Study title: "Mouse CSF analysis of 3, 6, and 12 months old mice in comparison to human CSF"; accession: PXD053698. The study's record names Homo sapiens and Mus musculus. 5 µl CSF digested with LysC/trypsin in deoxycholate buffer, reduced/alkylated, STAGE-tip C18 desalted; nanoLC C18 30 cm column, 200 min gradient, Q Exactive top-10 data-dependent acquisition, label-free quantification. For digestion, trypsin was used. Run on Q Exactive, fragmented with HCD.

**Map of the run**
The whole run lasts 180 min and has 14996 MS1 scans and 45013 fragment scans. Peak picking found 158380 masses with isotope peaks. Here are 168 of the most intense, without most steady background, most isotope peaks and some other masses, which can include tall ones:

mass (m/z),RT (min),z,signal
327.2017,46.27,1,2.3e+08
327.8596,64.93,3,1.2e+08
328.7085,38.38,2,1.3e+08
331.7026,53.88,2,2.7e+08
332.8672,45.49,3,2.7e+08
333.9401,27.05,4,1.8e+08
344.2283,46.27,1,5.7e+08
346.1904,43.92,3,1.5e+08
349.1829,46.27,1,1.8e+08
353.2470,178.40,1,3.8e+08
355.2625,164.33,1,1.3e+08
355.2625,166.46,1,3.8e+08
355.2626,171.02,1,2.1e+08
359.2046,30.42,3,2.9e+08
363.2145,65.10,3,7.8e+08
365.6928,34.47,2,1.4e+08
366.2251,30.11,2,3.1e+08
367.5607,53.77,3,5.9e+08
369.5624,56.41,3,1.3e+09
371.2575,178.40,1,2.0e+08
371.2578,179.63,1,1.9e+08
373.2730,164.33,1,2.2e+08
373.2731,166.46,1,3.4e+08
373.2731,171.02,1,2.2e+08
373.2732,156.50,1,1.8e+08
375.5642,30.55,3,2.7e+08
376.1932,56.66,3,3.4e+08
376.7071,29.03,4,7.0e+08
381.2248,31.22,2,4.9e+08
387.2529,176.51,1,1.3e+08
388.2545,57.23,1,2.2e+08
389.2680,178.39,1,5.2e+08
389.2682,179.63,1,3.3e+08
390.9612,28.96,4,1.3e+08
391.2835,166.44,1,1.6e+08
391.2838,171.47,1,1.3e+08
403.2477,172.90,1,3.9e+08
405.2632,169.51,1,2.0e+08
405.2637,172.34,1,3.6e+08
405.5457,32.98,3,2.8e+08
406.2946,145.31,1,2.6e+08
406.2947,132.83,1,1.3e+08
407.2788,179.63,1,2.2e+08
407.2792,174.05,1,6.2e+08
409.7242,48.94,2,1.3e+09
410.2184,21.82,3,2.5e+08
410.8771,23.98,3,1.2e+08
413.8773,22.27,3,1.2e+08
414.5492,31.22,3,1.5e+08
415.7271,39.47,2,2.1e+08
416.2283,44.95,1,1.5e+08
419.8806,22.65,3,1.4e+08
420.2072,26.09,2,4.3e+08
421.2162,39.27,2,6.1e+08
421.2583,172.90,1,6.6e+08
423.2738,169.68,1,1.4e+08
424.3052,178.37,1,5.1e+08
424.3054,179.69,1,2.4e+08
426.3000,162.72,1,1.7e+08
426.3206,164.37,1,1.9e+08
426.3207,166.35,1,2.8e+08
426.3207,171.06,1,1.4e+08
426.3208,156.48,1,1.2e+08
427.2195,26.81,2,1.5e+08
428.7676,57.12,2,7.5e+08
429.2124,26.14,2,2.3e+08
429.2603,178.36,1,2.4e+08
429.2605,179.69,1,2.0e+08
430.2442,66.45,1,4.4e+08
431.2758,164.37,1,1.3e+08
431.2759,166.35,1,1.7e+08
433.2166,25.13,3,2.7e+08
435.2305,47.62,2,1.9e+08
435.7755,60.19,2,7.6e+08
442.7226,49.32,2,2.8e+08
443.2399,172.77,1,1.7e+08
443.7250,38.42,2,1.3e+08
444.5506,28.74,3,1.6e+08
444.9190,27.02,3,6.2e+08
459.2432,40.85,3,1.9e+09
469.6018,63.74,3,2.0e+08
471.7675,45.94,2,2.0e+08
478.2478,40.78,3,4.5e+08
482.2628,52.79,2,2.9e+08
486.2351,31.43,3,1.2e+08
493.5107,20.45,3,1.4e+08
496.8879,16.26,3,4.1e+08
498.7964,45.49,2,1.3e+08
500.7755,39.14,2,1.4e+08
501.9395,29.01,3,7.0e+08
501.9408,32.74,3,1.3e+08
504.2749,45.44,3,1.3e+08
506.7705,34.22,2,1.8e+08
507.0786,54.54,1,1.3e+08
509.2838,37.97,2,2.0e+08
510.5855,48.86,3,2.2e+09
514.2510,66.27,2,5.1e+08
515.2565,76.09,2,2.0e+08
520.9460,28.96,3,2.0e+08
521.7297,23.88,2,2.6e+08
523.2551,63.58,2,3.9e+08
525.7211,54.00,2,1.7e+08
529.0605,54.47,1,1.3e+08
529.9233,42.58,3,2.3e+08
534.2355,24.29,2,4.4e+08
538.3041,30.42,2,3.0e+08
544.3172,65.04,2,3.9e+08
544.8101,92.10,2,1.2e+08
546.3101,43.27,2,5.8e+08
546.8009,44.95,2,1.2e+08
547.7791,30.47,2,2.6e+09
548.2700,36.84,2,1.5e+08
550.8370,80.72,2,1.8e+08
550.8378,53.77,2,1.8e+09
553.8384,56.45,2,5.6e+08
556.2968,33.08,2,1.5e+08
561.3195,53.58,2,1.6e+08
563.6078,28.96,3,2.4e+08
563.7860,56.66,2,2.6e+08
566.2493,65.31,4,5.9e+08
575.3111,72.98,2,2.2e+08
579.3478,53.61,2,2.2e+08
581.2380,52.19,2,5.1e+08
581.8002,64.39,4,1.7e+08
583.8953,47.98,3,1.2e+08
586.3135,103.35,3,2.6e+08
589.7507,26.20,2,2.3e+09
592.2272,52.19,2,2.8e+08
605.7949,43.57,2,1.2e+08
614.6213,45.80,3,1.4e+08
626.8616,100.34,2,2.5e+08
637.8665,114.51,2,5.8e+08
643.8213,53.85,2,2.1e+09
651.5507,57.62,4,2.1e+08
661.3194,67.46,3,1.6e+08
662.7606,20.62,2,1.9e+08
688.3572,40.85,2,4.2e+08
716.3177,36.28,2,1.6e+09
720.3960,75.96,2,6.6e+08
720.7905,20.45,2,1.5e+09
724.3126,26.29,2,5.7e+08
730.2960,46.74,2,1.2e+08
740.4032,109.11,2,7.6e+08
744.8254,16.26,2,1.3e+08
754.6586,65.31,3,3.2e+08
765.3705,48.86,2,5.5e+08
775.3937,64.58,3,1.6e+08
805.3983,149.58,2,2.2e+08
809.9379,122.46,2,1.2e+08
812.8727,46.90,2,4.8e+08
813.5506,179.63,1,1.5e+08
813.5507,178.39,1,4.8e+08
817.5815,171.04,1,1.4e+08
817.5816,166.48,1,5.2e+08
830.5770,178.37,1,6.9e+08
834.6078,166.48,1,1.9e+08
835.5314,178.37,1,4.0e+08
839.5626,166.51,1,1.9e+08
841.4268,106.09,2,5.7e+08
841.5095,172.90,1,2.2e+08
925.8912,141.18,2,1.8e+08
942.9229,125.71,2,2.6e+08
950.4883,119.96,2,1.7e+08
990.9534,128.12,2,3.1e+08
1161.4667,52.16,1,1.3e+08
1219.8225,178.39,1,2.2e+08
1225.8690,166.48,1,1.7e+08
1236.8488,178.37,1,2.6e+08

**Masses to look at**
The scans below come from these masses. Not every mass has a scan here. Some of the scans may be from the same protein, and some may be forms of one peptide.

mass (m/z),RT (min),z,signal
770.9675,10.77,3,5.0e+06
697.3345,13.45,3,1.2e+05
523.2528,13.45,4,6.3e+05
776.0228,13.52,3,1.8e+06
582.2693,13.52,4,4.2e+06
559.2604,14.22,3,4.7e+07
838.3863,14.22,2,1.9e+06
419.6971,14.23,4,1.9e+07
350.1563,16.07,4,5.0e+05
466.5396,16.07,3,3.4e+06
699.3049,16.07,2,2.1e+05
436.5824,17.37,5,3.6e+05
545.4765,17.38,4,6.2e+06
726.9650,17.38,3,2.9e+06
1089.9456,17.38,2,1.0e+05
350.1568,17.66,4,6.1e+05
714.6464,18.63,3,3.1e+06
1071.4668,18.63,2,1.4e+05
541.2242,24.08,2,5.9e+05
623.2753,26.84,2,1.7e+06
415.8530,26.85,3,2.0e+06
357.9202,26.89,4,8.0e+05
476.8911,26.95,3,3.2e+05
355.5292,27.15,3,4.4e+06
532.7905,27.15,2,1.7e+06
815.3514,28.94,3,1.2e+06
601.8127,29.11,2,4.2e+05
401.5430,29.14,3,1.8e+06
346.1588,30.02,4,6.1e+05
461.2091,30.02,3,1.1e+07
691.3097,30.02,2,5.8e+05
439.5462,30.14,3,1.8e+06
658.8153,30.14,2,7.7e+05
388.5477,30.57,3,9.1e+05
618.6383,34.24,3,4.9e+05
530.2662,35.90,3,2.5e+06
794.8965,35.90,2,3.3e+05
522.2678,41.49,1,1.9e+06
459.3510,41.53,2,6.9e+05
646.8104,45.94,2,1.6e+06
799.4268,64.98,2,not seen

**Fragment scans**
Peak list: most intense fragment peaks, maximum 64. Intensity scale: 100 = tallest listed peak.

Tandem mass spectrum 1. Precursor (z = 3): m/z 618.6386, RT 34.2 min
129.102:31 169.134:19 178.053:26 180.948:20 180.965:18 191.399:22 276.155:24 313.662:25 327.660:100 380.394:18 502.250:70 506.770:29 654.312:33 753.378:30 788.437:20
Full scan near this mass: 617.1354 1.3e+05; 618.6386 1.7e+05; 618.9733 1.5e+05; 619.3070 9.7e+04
Best match: RSC(+57.02)LHVPVC(+57.02)KDPEEK (90%)
Assigned peaks: 276.16 y(2) | 502.25 y(4) | 654.31 b(5) | 327.66 b(5)²⁺ | 753.38 b(6) | 129.10 y(1)-H2O

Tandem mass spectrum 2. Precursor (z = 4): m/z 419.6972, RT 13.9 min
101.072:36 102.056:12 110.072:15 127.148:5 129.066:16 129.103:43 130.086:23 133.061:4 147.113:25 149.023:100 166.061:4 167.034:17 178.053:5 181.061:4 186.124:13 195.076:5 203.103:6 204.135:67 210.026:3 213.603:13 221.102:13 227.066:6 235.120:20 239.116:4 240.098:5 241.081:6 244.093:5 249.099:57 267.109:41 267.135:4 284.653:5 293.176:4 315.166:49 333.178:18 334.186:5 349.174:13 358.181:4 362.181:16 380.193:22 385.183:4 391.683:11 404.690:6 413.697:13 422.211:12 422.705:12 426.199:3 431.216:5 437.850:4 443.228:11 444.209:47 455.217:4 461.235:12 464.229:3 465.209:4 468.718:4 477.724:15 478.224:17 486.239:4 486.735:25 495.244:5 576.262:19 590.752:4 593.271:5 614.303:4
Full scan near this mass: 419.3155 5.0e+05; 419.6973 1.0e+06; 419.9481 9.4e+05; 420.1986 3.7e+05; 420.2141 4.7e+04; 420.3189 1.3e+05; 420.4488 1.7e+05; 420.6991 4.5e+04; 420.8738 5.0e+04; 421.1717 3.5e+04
Best match: EHIPHTEQQDQEGK (99%)
Assigned peaks: 147.11 y(1) | 204.14 y(2) | 333.18 y(3) | 461.24 y(4) | 576.26 y(5) | 267.11 b(2) | 380.19 b(3) | 614.30 b(5) | 358.18 b(6)²⁺ | 422.71 b(7)²⁺ | 486.74 b(8)²⁺ | 129.10 y(1)-H2O | 130.09 y(1)-NH3 | 186.12 y(2)-H2O | 315.17 y(3)-H2O | 443.23 y(4)-H2O | 444.21 y(4)-NH3 | 249.10 b(2)-H2O | 362.18 b(3)-H2O | 349.17 b(6)-H2O²⁺ | 413.70 b(7)-H2O²⁺ | 477.72 b(8)-H2O²⁺ | 478.22 b(8)-NH3²⁺ | 102.06 a(1) | 239.12 a(2) | 235.12 int. PH | 244.09 int. QD | 465.21 int. PHTE | 593.27 int. PHTEQ | 101.07 imm. Q | 110.07 imm. H

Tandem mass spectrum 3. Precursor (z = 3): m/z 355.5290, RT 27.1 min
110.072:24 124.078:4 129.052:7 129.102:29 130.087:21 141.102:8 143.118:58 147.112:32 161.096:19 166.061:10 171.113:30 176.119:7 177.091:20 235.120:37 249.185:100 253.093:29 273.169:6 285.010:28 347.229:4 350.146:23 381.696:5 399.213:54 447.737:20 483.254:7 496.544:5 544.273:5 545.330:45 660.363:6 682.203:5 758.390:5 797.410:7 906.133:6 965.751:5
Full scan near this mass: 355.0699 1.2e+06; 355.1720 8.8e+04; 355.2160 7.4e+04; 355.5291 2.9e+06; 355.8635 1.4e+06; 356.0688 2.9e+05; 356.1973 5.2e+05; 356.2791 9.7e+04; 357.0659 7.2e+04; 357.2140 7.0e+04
Best match: VAPHDPTSLK (99%)
Assigned peaks: 147.11 y(1) | 347.23 y(3) | 545.33 y(5) | 273.17 y(5)²⁺ | 660.36 y(6) | 797.41 y(7) | 399.21 y(7)²⁺ | 447.74 y(8)²⁺ | 483.25 y(9)²⁺ | 171.11 b(2) | 129.10 y(1)-H2O | 130.09 y(1)-NH3 | 143.12 a(2) | 235.12 int. PH | 253.09 int. HD | 350.15 int. PHD | 110.07 imm. H

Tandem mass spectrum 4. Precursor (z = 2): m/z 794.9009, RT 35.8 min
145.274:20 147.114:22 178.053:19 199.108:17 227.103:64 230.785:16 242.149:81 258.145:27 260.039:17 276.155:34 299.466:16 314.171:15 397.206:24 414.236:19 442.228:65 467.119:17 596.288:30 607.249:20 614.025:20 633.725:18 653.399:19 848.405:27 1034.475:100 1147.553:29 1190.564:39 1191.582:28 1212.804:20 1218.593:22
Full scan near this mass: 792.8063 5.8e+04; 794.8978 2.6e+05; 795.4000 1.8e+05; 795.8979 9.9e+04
Best match: AGLEAIGNQKDTDEK (90%)
Assigned peaks: 147.11 y(1) | 276.16 y(2) | 607.25 y(5) | 1034.48 y(9) | 1147.55 y(10) | 1218.59 y(11) | 242.15 b(3) | 442.23 b(5) | 258.15 y(2)-H2O | 414.24 a(5) | 314.17 int. LEA

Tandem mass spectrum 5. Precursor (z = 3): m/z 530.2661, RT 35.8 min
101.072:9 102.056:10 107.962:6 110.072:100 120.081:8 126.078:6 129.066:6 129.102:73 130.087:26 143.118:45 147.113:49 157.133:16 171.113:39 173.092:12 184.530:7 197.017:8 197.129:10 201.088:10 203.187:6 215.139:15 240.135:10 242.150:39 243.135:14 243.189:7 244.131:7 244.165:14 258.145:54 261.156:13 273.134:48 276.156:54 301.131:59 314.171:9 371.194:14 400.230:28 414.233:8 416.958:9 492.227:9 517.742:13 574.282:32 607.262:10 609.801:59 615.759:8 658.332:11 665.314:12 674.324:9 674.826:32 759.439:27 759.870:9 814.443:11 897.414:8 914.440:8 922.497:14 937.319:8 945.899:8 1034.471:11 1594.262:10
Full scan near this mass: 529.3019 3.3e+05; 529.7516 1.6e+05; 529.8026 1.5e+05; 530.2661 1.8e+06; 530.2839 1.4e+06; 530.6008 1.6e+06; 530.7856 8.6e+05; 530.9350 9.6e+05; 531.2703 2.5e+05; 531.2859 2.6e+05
Same neutral mass as scan 4, at another charge and at about the same time. Recurring here: that scan's b(3), y(1), y(2), y(5) and y(9).
Best match: AGLEAIGNQKDTDEK (99%)
Assigned peaks: 147.11 y(1) | 276.16 y(2) | 492.23 y(4) | 607.26 y(5) | 1034.47 y(9) | 517.74 y(9)²⁺ | 574.28 y(10)²⁺ | 609.80 y(11)²⁺ | 674.32 y(12)²⁺ | 129.07 b(2) | 242.15 b(3) | 371.19 b(4) | 129.10 y(1)-H2O | 130.09 y(1)-NH3 | 258.15 y(2)-H2O | 665.31 y(12)-H2O²⁺ | 101.07 a(2) | 314.17 int. LEA | 102.06 imm. E

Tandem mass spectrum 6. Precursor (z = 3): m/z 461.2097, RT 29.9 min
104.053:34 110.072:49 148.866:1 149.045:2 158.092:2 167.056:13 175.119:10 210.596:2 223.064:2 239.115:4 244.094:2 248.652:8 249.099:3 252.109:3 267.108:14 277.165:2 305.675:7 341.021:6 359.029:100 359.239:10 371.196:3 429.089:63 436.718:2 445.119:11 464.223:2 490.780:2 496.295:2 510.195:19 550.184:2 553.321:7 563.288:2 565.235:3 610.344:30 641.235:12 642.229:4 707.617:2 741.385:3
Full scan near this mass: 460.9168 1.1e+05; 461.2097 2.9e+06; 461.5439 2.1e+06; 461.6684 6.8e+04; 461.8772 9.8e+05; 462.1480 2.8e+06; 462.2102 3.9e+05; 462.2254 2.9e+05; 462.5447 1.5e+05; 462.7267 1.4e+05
Best match: HEAGDMMGGHAIR (99%)
Assigned peaks: 175.12 y(1) | 359.24 y(3) | 496.30 y(4) | 248.65 y(4)²⁺ | 553.32 y(5) | 277.17 y(5)²⁺ | 610.34 y(6) | 305.68 y(6)²⁺ | 741.39 y(7) | 371.20 y(7)²⁺ | 436.72 y(8)²⁺ | 267.11 b(2) | 510.20 b(5) | 641.24 b(6) | 158.09 y(1)-NH3 | 249.10 b(2)-H2O | 239.12 a(2) | 244.09 int. AGD | 252.11 int. GGH | 104.05 imm. M | 110.07 imm. H

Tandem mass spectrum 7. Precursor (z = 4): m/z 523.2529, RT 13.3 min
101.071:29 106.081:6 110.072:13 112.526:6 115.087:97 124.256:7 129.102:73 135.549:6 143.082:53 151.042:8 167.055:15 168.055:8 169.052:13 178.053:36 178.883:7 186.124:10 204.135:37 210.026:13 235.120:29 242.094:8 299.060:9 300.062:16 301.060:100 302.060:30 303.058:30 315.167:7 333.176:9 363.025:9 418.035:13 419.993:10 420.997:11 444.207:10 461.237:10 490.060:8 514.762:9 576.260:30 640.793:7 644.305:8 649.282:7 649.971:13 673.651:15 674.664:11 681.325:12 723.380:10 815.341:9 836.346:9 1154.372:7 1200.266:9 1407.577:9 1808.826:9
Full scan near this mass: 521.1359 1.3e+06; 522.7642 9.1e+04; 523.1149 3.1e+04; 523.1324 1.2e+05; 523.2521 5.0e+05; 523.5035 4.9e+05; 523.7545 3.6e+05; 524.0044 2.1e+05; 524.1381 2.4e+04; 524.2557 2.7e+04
Against scan 2, the neutral mass is about 414.22 Da heavier. Shared peaks include scan 2's y(2), y(3), y(4) and y(5). Moved by the same mass: scan 2's b(2) to 681.33 (b(7) here).
Best match: AAGSKEHIPHTEQQDQEGK (90%)
Assigned peaks: 204.14 y(2) | 333.18 y(3) | 461.24 y(4) | 576.26 y(5) | 649.97 y(17)³⁺ | 673.65 y(18)³⁺ | 143.08 b(2) | 681.33 b(7) | 514.76 b(10)²⁺ | 129.10 y(1)-H2O | 186.12 y(2)-H2O | 315.17 y(3)-H2O | 444.21 y(4)-NH3 | 815.34 y(7)-NH3 | 115.09 a(2) | 101.07 imm. Q | 110.07 imm. H

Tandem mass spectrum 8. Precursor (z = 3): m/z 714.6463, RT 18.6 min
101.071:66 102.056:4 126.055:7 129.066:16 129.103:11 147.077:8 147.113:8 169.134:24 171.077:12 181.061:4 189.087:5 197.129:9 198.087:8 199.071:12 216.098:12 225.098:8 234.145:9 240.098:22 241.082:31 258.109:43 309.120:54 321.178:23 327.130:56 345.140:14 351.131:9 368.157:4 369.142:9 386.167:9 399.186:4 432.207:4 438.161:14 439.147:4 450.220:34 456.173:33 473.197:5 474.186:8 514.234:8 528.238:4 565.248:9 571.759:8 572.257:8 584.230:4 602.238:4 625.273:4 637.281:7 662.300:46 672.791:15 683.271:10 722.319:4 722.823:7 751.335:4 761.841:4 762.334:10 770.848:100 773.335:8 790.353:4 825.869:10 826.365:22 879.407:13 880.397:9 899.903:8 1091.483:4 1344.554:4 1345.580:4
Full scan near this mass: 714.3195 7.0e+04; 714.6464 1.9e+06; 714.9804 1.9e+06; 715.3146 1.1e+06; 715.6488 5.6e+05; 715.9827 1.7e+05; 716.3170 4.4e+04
Best match: ESQEQPVSDSHQQPN(+0.98)ESSK (98%)
Assigned peaks: 147.11 y(1) | 234.15 y(2) | 321.18 y(3) | 450.22 y(4) | 565.25 y(5) | 662.30 y(6) | 790.35 y(7) | 528.24 y(9)²⁺ | 571.76 y(10)²⁺ | 1344.55 y(12) | 672.79 y(12)²⁺ | 722.32 y(13)²⁺ | 770.85 y(14)²⁺ | 345.14 b(3) | 474.19 b(4) | 602.24 b(5) | 129.10 y(1)-H2O | 432.21 y(4)-H2O | 773.34 y(7)-NH3 | 761.84 y(14)-H2O²⁺ | 762.33 y(14)-NH3²⁺ | 825.87 y(15)-H2O²⁺ | 826.37 y(15)-NH3²⁺ | 199.07 b(2)-H2O | 327.13 b(3)-H2O | 456.17 b(4)-H2O | 584.23 b(5)-H2O | 102.06 a(1) | 189.09 a(2) | 169.13 int. PV-CO | 197.13 int. PV | 198.09 int. SQ-H2O | 216.10 int. SQ | 225.10 int. SH | 240.10 int. QE-H2O | 258.11 int. QE | 368.16 int. QEQ-H2O | 386.17 int. QEQ | 399.19 int. PVSD | 473.20 int. SQEQ | 101.07 imm. Q | 572.26 y(10)²⁺ M+1

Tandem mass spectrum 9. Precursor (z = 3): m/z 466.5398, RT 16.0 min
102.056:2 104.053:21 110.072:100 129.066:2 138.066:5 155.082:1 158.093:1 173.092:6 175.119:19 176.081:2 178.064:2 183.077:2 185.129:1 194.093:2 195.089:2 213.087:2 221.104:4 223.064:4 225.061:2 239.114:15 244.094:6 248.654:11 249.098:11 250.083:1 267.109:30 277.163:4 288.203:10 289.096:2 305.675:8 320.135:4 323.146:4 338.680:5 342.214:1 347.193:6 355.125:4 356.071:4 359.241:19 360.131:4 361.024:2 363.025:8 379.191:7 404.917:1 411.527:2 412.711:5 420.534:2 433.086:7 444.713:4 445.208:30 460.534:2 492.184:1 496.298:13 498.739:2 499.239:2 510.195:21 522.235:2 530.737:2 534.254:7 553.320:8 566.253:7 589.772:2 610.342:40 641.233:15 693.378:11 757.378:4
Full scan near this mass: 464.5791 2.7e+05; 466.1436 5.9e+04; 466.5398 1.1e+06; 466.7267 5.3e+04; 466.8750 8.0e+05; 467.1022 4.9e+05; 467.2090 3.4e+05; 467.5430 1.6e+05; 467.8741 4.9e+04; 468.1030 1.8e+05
Relative to scan 6, the neutral mass is about 15.99 Da heavier. The peaks in common include scan 6's y(1), y(3), y(4), y(4)²⁺, y(5), y(5)²⁺, y(6) and y(6)²⁺. Moved by the same mass, divided by the ion's charge: that scan's y(7) to 757.38, y(7)²⁺ to 379.19, y(8)²⁺ to 444.71.
Best match: HEAGDMM(+15.99)GGHAIR (99%)
Assigned peaks: 175.12 y(1) | 288.20 y(2) | 359.24 y(3) | 496.30 y(4) | 248.65 y(4)²⁺ | 553.32 y(5) | 277.16 y(5)²⁺ | 610.34 y(6) | 305.68 y(6)²⁺ | 757.38 y(7) | 379.19 y(7)²⁺ | 444.71 y(8)²⁺ | 530.74 y(10)²⁺ | 566.25 y(11)²⁺ | 267.11 b(2) | 510.20 b(5) | 641.23 b(6) | 158.09 y(1)-NH3 | 342.21 y(3)-NH3 | 693.38 y(7)-CH4SO | 347.19 y(7)-CH4SO²⁺ | 412.71 y(8)-CH4SO²⁺ | 498.74 y(10)-CH4SO²⁺ | 534.25 y(11)-CH4SO²⁺ | 249.10 b(2)-H2O | 320.14 b(3)-H2O | 492.18 b(5)-H2O | 239.11 a(2) | 445.21 precursor-CH4SO³⁺ | 460.53 precursor-H2O³⁺ | 129.07 int. AG | 185.13 int. AI | 195.09 int. GH | 244.09 int. AGD | 323.15 int. GGHA | 102.06 imm. E | 104.05 imm. M | 110.07 imm. H | 499.24 y(10)-CH4SO²⁺ M+1

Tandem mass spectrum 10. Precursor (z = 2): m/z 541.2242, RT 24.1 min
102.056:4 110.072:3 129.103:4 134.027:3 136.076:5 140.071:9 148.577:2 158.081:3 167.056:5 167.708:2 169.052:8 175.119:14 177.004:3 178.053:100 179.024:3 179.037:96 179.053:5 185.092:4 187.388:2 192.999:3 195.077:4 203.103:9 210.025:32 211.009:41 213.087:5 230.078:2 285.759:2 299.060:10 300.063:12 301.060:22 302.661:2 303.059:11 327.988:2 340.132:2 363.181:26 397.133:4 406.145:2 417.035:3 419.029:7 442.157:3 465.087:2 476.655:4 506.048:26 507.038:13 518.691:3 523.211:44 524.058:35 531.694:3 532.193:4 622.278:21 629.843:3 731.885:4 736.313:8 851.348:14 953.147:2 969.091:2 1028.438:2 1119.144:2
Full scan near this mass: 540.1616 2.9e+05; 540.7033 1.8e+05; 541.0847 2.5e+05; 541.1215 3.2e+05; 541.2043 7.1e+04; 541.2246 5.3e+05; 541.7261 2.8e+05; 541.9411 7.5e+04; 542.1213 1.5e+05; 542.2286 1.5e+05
Best match: ETDNVC(+57.02)GMR (99%)
Assigned peaks: 175.12 y(1) | 363.18 y(3) | 523.21 y(4) | 622.28 y(5) | 736.31 y(6) | 851.35 y(7) | 213.09 b(2)-H2O | 442.16 b(4)-H2O | 102.06 a(1) | 203.10 a(2)

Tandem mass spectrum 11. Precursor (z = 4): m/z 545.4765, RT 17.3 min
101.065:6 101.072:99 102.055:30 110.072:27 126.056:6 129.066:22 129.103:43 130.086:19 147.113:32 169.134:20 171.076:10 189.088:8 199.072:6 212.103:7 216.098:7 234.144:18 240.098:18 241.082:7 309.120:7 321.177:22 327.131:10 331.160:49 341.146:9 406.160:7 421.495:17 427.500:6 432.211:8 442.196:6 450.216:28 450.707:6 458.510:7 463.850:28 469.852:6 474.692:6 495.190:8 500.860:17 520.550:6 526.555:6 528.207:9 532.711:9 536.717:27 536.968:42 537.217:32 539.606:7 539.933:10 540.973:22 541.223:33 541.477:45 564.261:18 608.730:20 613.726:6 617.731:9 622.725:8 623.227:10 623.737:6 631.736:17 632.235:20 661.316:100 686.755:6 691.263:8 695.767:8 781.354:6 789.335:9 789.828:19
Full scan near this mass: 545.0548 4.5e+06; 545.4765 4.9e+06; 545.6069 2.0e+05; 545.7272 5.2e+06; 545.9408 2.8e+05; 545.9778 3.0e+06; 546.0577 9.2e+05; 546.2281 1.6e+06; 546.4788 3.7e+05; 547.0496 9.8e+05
Against scan 8, this peptide measures about 36.96 Da heavier. The peaks in common include scan 8's y(1), y(2), y(3) and y(4). Shifted by that mass, divided by the ion's charge: that scan's y(12)²⁺ to 691.26, y(14)²⁺ to 789.34.
Best match: ESQEQPVSDSHQQPNESSK with a calcium ion in place of two protons (+37.947 Da) (unlocalised) (90%)
Assigned peaks: 147.11 y(1) | 234.14 y(2) | 321.18 y(3) | 450.22 y(4) | 564.26 y(5) | 661.32 y(6) | 331.16 y(6)²⁺ | 691.26 y(12)²⁺ | 789.34 y(14)²⁺ | 526.56 y(14)³⁺ | 631.74 b(11)²⁺ | 695.77 b(12)²⁺ | 129.10 y(1)-H2O | 130.09 y(1)-NH3 | 432.21 y(4)-H2O | 450.71 y(8)-NH3²⁺ | 199.07 b(2)-H2O | 327.13 b(3)-H2O | 622.73 b(11)-H2O²⁺ | 623.23 b(11)-NH3²⁺ | 686.76 b(12)-H2O²⁺ | 102.06 a(1) | 189.09 a(2) | 540.97 precursor-H2O⁴⁺ | 541.22 precursor-NH3⁴⁺ | 212.10 int. PN | 216.10 int. SQ | 341.15 int. PNE | 101.07 imm. Q | 110.07 imm. H | 541.48 precursor-NH3⁴⁺ M+1 | 632.24 b(11)²⁺ M+1

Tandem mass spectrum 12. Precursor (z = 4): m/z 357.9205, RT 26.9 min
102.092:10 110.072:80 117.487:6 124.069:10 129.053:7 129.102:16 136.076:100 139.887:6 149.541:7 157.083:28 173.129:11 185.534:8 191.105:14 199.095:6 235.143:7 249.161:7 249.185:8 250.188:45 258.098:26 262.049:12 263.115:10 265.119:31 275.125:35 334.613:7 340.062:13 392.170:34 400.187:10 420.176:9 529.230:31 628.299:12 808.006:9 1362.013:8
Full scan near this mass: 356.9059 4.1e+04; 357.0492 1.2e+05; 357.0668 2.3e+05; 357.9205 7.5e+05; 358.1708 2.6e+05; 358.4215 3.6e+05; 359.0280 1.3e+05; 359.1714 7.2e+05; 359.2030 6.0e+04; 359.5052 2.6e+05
Best match: HHYSLYVHGC(+57.02)R (99%)
Assigned peaks: 392.17 y(3) | 529.23 y(4) | 265.12 y(4)²⁺ | 628.30 y(5) | 275.13 b(2) | 263.12 b(4)²⁺ | 420.18 b(3)-H2O | 110.07 imm. H | 136.08 imm. Y

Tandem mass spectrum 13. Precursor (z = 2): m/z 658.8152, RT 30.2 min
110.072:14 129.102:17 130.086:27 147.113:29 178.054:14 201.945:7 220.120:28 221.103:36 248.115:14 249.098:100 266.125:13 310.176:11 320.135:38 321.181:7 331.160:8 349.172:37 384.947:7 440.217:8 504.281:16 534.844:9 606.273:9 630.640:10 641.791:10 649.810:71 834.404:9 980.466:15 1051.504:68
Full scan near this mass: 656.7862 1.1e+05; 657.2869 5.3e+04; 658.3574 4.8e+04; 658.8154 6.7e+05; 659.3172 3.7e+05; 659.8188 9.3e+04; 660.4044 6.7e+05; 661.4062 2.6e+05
Best match: QHAFNQLESDK (90%)
Assigned peaks: 147.11 y(1) | 349.17 y(3) | 980.47 y(8) | 1051.50 y(9) | 266.13 b(2) | 129.10 y(1)-H2O | 130.09 y(1)-NH3 | 331.16 y(3)-H2O | 248.12 b(2)-H2O | 249.10 b(2)-NH3 | 320.14 b(3)-NH3 | 649.81 precursor-H2O²⁺ | 110.07 imm. H

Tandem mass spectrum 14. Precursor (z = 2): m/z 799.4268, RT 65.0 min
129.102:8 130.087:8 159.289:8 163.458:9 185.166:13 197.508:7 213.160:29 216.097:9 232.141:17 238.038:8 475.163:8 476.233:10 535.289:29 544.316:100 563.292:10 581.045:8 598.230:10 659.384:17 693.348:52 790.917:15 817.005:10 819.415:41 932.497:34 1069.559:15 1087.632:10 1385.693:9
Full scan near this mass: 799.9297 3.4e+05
Best match: LVSQTHLC(+57.02)GGSIIGR (90%)
Assigned peaks: 232.14 y(2) | 659.38 y(7) | 819.42 y(8) | 932.50 y(9) | 1069.56 y(10) | 1385.69 y(13) | 693.35 y(13)²⁺ | 213.16 b(2) | 185.17 a(2) | 790.92 precursor-NH3²⁺ | 216.10 int. SQ

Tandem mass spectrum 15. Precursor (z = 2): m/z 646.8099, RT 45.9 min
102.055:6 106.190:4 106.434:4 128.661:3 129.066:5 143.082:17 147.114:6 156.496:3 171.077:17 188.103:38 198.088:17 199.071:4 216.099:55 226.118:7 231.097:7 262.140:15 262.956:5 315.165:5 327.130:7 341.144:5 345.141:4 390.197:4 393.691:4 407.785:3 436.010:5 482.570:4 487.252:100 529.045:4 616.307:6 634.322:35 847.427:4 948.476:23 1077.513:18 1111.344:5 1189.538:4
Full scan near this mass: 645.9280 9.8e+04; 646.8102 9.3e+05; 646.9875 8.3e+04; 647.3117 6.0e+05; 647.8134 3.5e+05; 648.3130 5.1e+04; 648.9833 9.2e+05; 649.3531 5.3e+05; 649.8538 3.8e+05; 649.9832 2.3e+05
Best match: NTETNVFPQDK (99%)
Assigned peaks: 147.11 y(1) | 262.14 y(2) | 390.20 y(3) | 487.25 y(4) | 634.32 y(5) | 847.43 y(7) | 948.48 y(8) | 1077.51 y(9) | 216.10 b(2) | 345.14 b(3) | 616.31 y(5)-H2O | 198.09 b(2)-H2O | 199.07 b(2)-NH3 | 327.13 b(3)-H2O | 188.10 a(2) | 226.12 int. PQ | 231.10 int. TE | 315.17 int. TNV | 341.14 int. PQD | 102.06 imm. E

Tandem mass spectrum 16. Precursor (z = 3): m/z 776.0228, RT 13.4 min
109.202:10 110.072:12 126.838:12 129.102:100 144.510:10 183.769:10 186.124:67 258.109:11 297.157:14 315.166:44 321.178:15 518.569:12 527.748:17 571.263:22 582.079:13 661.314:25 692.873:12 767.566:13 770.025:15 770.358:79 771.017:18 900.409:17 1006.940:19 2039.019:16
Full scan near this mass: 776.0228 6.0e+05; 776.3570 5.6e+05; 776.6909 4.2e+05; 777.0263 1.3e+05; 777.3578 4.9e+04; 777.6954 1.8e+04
Best match: GKESQEQPVSDSHQQPNESSK (90%)
Assigned peaks: 321.18 y(3) | 661.31 y(6) | 527.75 y(9)²⁺ | 571.26 y(10)²⁺ | 770.36 y(14)²⁺ | 186.12 b(2) | 315.17 b(3) | 129.10 y(1)-H2O | 900.41 y(8)-NH3 | 297.16 b(3)-H2O | 770.03 precursor-H2O³⁺ | 258.11 int. QE | 110.07 imm. H

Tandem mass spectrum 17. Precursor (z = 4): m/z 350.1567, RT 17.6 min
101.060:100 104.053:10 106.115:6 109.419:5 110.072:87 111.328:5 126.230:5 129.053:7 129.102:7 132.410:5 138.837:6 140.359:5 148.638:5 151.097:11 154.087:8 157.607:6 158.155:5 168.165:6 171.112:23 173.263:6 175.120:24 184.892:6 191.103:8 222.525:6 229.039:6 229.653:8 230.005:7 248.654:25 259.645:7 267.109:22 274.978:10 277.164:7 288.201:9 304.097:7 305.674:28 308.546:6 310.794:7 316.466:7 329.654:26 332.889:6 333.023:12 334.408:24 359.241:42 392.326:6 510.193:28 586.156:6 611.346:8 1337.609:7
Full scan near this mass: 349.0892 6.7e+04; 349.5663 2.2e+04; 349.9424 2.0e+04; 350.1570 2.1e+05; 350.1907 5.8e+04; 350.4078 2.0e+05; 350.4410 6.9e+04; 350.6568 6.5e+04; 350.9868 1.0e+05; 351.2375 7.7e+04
The same neutral mass as scan 9, at another charge, but 2 min later. The peaks in common include scan 9's b(2), b(5), y(1), y(2), y(3), y(4)²⁺, y(5)²⁺ and y(6)²⁺.
Best match: HEAGDMM(+15.99)GGHAIR (55%) or HEAGDM(+15.99)MGGHAIR (40%)
These differ only in where the modification sits.
Assigned peaks (top candidate): 175.12 y(1) | 288.20 y(2) | 359.24 y(3) | 248.65 y(4)²⁺ | 277.16 y(5)²⁺ | 305.67 y(6)²⁺ | 267.11 b(2) | 510.19 b(5) | 304.10 int. GDM | 104.05 imm. M | 110.07 imm. H

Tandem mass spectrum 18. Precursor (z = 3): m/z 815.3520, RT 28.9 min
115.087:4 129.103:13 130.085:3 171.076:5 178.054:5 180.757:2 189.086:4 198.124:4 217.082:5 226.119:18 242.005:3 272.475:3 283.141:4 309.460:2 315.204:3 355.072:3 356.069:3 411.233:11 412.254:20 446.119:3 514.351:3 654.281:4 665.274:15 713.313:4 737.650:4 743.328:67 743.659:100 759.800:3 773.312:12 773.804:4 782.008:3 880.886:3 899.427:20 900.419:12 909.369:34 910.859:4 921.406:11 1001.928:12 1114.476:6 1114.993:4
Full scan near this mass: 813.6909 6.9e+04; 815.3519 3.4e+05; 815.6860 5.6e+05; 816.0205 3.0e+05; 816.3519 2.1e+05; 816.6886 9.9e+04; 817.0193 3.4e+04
Best match: TDPQGKPHC(+57.02)VC(+57.02)QDPETC(+57.02)PPAK with a sodium ion in place of a proton (+21.982 Da); the site is not settled (40%) or none of these (60%)
Assigned peaks: 315.20 y(3) | 412.25 y(4) | 899.43 y(8) | 909.37 y(15)²⁺ | 1001.93 y(17)²⁺ | 1114.48 y(19)²⁺ | 743.33 y(19)³⁺ | 217.08 b(2) | 773.31 b(13)²⁺ | 129.10 y(1)-H2O | 130.09 y(1)-NH3 | 189.09 a(2) | 283.14 int. PQG | 411.23 int. PQGK | 743.66 y(19)³⁺ M+1

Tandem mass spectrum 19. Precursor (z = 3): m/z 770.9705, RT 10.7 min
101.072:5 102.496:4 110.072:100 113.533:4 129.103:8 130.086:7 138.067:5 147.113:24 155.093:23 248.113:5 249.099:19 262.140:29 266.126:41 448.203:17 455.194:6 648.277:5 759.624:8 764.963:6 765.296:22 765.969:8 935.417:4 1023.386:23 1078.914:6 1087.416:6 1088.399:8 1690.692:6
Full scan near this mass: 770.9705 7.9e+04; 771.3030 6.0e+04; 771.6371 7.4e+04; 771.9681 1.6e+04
Best match: HQSEQGNQGQESDSEAEGEDK + a sodium ion in place of a proton (+21.982 Da) (site open) (40%) or none of these (60%)
Assigned peaks: 147.11 y(1) | 262.14 y(2) | 448.20 y(4) | 648.28 y(6) | 1088.40 y(10) | 1023.39 y(19)²⁺ | 1087.42 y(20)²⁺ | 266.13 b(2) | 455.19 b(8)²⁺ | 129.10 y(1)-H2O | 130.09 y(1)-NH3 | 1078.91 y(20)-NH3²⁺ | 248.11 b(2)-H2O | 249.10 b(2)-NH3 | 764.96 precursor-H2O³⁺ | 765.30 precursor-NH3³⁺ | 101.07 imm. Q | 110.07 imm. H

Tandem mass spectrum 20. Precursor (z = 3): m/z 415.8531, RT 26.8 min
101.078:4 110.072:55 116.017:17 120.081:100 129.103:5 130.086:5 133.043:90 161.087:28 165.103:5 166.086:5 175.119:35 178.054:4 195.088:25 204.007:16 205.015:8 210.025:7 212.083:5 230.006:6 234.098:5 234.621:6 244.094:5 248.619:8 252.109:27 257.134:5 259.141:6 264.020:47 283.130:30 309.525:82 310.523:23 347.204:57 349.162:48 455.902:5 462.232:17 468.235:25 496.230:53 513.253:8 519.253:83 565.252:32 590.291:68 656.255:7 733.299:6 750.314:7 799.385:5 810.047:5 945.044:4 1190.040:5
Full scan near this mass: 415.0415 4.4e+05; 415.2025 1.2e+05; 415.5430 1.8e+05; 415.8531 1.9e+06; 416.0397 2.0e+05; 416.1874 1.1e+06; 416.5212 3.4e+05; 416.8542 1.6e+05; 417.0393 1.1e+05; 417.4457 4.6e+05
Best match: HGGPFC(+57.02)AGDATR (99%)
Assigned peaks: 175.12 y(1) | 347.20 y(3) | 462.23 y(4) | 519.25 y(5) | 590.29 y(6) | 750.31 y(7) | 195.09 b(2) | 252.11 b(3) | 349.16 b(4) | 496.23 b(5) | 248.62 b(5)²⁺ | 656.26 b(6) | 259.14 y(2)-NH3 | 165.10 y(3)-H2O²⁺ | 733.30 y(7)-NH3 | 234.10 b(3)-H2O | 468.24 a(5) | 244.09 int. AGD | 110.07 imm. H | 120.08 imm. F | 133.04 imm. C(cam)

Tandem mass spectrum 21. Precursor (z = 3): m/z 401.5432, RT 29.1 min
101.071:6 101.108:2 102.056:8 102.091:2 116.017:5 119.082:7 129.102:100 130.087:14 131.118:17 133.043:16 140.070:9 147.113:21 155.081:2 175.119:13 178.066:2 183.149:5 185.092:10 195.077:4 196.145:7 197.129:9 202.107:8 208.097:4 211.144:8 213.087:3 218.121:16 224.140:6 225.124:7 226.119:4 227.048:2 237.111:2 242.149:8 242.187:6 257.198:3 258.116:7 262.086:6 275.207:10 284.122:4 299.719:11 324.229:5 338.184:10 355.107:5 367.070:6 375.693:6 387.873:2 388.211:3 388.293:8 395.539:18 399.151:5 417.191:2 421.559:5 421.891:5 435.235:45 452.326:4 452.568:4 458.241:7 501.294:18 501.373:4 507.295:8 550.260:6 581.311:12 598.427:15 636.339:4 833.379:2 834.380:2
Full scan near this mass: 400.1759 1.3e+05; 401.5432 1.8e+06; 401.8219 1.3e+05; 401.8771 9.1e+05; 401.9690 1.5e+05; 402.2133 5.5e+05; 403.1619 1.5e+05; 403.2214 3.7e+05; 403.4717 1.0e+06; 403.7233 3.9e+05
Best match: QLKPGEDPYR (99%)
Assigned peaks: 175.12 y(1) | 338.18 y(2) | 435.24 y(3) | 218.12 y(3)²⁺ | 550.26 y(4) | 833.38 y(7) | 417.19 y(7)²⁺ | 242.15 b(2) | 224.14 b(2)-H2O | 225.12 b(2)-NH3 | 507.30 b(5)-NH3 | 636.34 b(6)-NH3 | 375.69 b(7)-H2O²⁺ | 101.07 a(1) | 395.54 precursor-H2O³⁺ | 284.12 int. PGE | 399.15 int. PGED | 101.11 imm. K | 102.06 imm. E | 834.38 y(7) M+1

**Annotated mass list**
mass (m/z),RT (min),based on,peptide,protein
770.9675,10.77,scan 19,"HQSEQGNQGQESDSEAEGEDK and a sodium ion in place of a proton (+21.982 Da), position not fixed by the fragments (only a guess)","Sparcl1, if the peptide is right"
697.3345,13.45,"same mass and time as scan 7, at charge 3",AAGSKEHIPHTEQQDQEGK,Sparcl1
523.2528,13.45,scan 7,AAGSKEHIPHTEQQDQEGK,Sparcl1
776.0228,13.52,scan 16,GKESQEQPVSDSHQQPNESSK,Sparcl1
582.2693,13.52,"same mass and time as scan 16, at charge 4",GKESQEQPVSDSHQQPNESSK,Sparcl1
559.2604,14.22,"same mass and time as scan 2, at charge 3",EHIPHTEQQDQEGK,Sparcl1
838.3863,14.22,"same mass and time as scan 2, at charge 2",EHIPHTEQQDQEGK,Sparcl1
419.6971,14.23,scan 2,EHIPHTEQQDQEGK,Sparcl1
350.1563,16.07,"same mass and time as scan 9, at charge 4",HEAGDMM(+15.99)GGHAIR,Ctsb
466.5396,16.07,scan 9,HEAGDMM(+15.99)GGHAIR,Ctsb
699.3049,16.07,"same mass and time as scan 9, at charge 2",HEAGDMM(+15.99)GGHAIR,Ctsb
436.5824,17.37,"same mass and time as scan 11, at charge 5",ESQEQPVSDSHQQPNESSK + a calcium ion in place of two protons (+37.947 Da) (site open),Sparcl1
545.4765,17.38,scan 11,"ESQEQPVSDSHQQPNESSK and a calcium ion in place of two protons (+37.947 Da), position not fixed by the fragments",Sparcl1
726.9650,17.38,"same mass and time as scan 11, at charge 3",ESQEQPVSDSHQQPNESSK with a calcium ion in place of two protons (+37.947 Da) (unlocalised),Sparcl1
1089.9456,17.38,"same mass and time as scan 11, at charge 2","ESQEQPVSDSHQQPNESSK plus a calcium ion in place of two protons (+37.947 Da), site not determined",Sparcl1
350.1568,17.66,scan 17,HEAGDMM(+15.99)GGHAIR (site uncertain),Ctsb
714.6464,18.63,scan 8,ESQEQPVSDSHQQPN(+0.98)ESSK,Sparcl1
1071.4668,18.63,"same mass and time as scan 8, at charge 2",ESQEQPVSDSHQQPN(+0.98)ESSK,Sparcl1
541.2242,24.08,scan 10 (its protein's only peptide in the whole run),ETDNVC(+57.02)GMR,Tnfrsf21 (rests on one peptide)
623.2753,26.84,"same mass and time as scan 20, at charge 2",HGGPFC(+57.02)AGDATR,Cfp
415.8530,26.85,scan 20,HGGPFC(+57.02)AGDATR,Cfp
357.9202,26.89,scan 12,HHYSLYVHGC(+57.02)R,Clstn1
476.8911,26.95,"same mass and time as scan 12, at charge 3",HHYSLYVHGC(+57.02)R,Clstn1
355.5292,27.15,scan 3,VAPHDPTSLK,Lifr
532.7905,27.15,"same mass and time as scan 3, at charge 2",VAPHDPTSLK,Lifr
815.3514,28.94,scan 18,TDPQGKPHC(+57.02)VC(+57.02)QDPETC(+57.02)PPAK with a sodium ion in place of a proton (+21.982 Da) (unlocalised) (only a guess),"Sparcl1, if the peptide is right"
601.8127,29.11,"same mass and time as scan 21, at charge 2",QLKPGEDPYR,Galnt16
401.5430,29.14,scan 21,QLKPGEDPYR,Galnt16
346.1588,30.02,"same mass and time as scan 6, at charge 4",HEAGDMMGGHAIR,Ctsb
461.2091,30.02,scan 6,HEAGDMMGGHAIR,Ctsb
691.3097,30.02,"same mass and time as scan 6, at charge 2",HEAGDMMGGHAIR,Ctsb
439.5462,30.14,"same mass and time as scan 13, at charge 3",QHAFNQLESDK,Galnt16
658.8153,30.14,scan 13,QHAFNQLESDK,Galnt16
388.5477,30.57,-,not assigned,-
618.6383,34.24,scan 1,RSC(+57.02)LHVPVC(+57.02)KDPEEK,Cfp
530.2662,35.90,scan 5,AGLEAIGNQKDTDEK,Sparcl1
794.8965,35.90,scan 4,AGLEAIGNQKDTDEK,Sparcl1
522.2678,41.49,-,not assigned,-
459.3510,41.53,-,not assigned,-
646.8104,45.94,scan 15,NTETNVFPQDK,Lifr
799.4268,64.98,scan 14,LVSQTHLC(+57.02)GGSIIGR,Klkb1

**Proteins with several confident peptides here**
- Scans 1 and 20: 2 peptides of Properdin (Cfp, P11680). These scans cover residues 287-298 and 448-462 of its 464 residues.
- Scans 2, 4, 5, 7, 8, 11 and 16: 5 peptides of SPARC-like protein 1 (Sparcl1, P70663). These scans cover residues 152-172 and 280-313 of its 650 residues. Scans 18 and 19 may belong here too.
- Scans 3 and 15: 2 peptides of Leukemia inhibitory factor receptor (Lifr, P42703). These scans cover residues 244-254 and 426-435 of its 1092 residues.
- Scans 13 and 21: 2 peptides of Polypeptide N-acetylgalactosaminyltransferase 16 (Galnt16, Q9JJ61). These scans cover residues 78-98 of its 558 residues.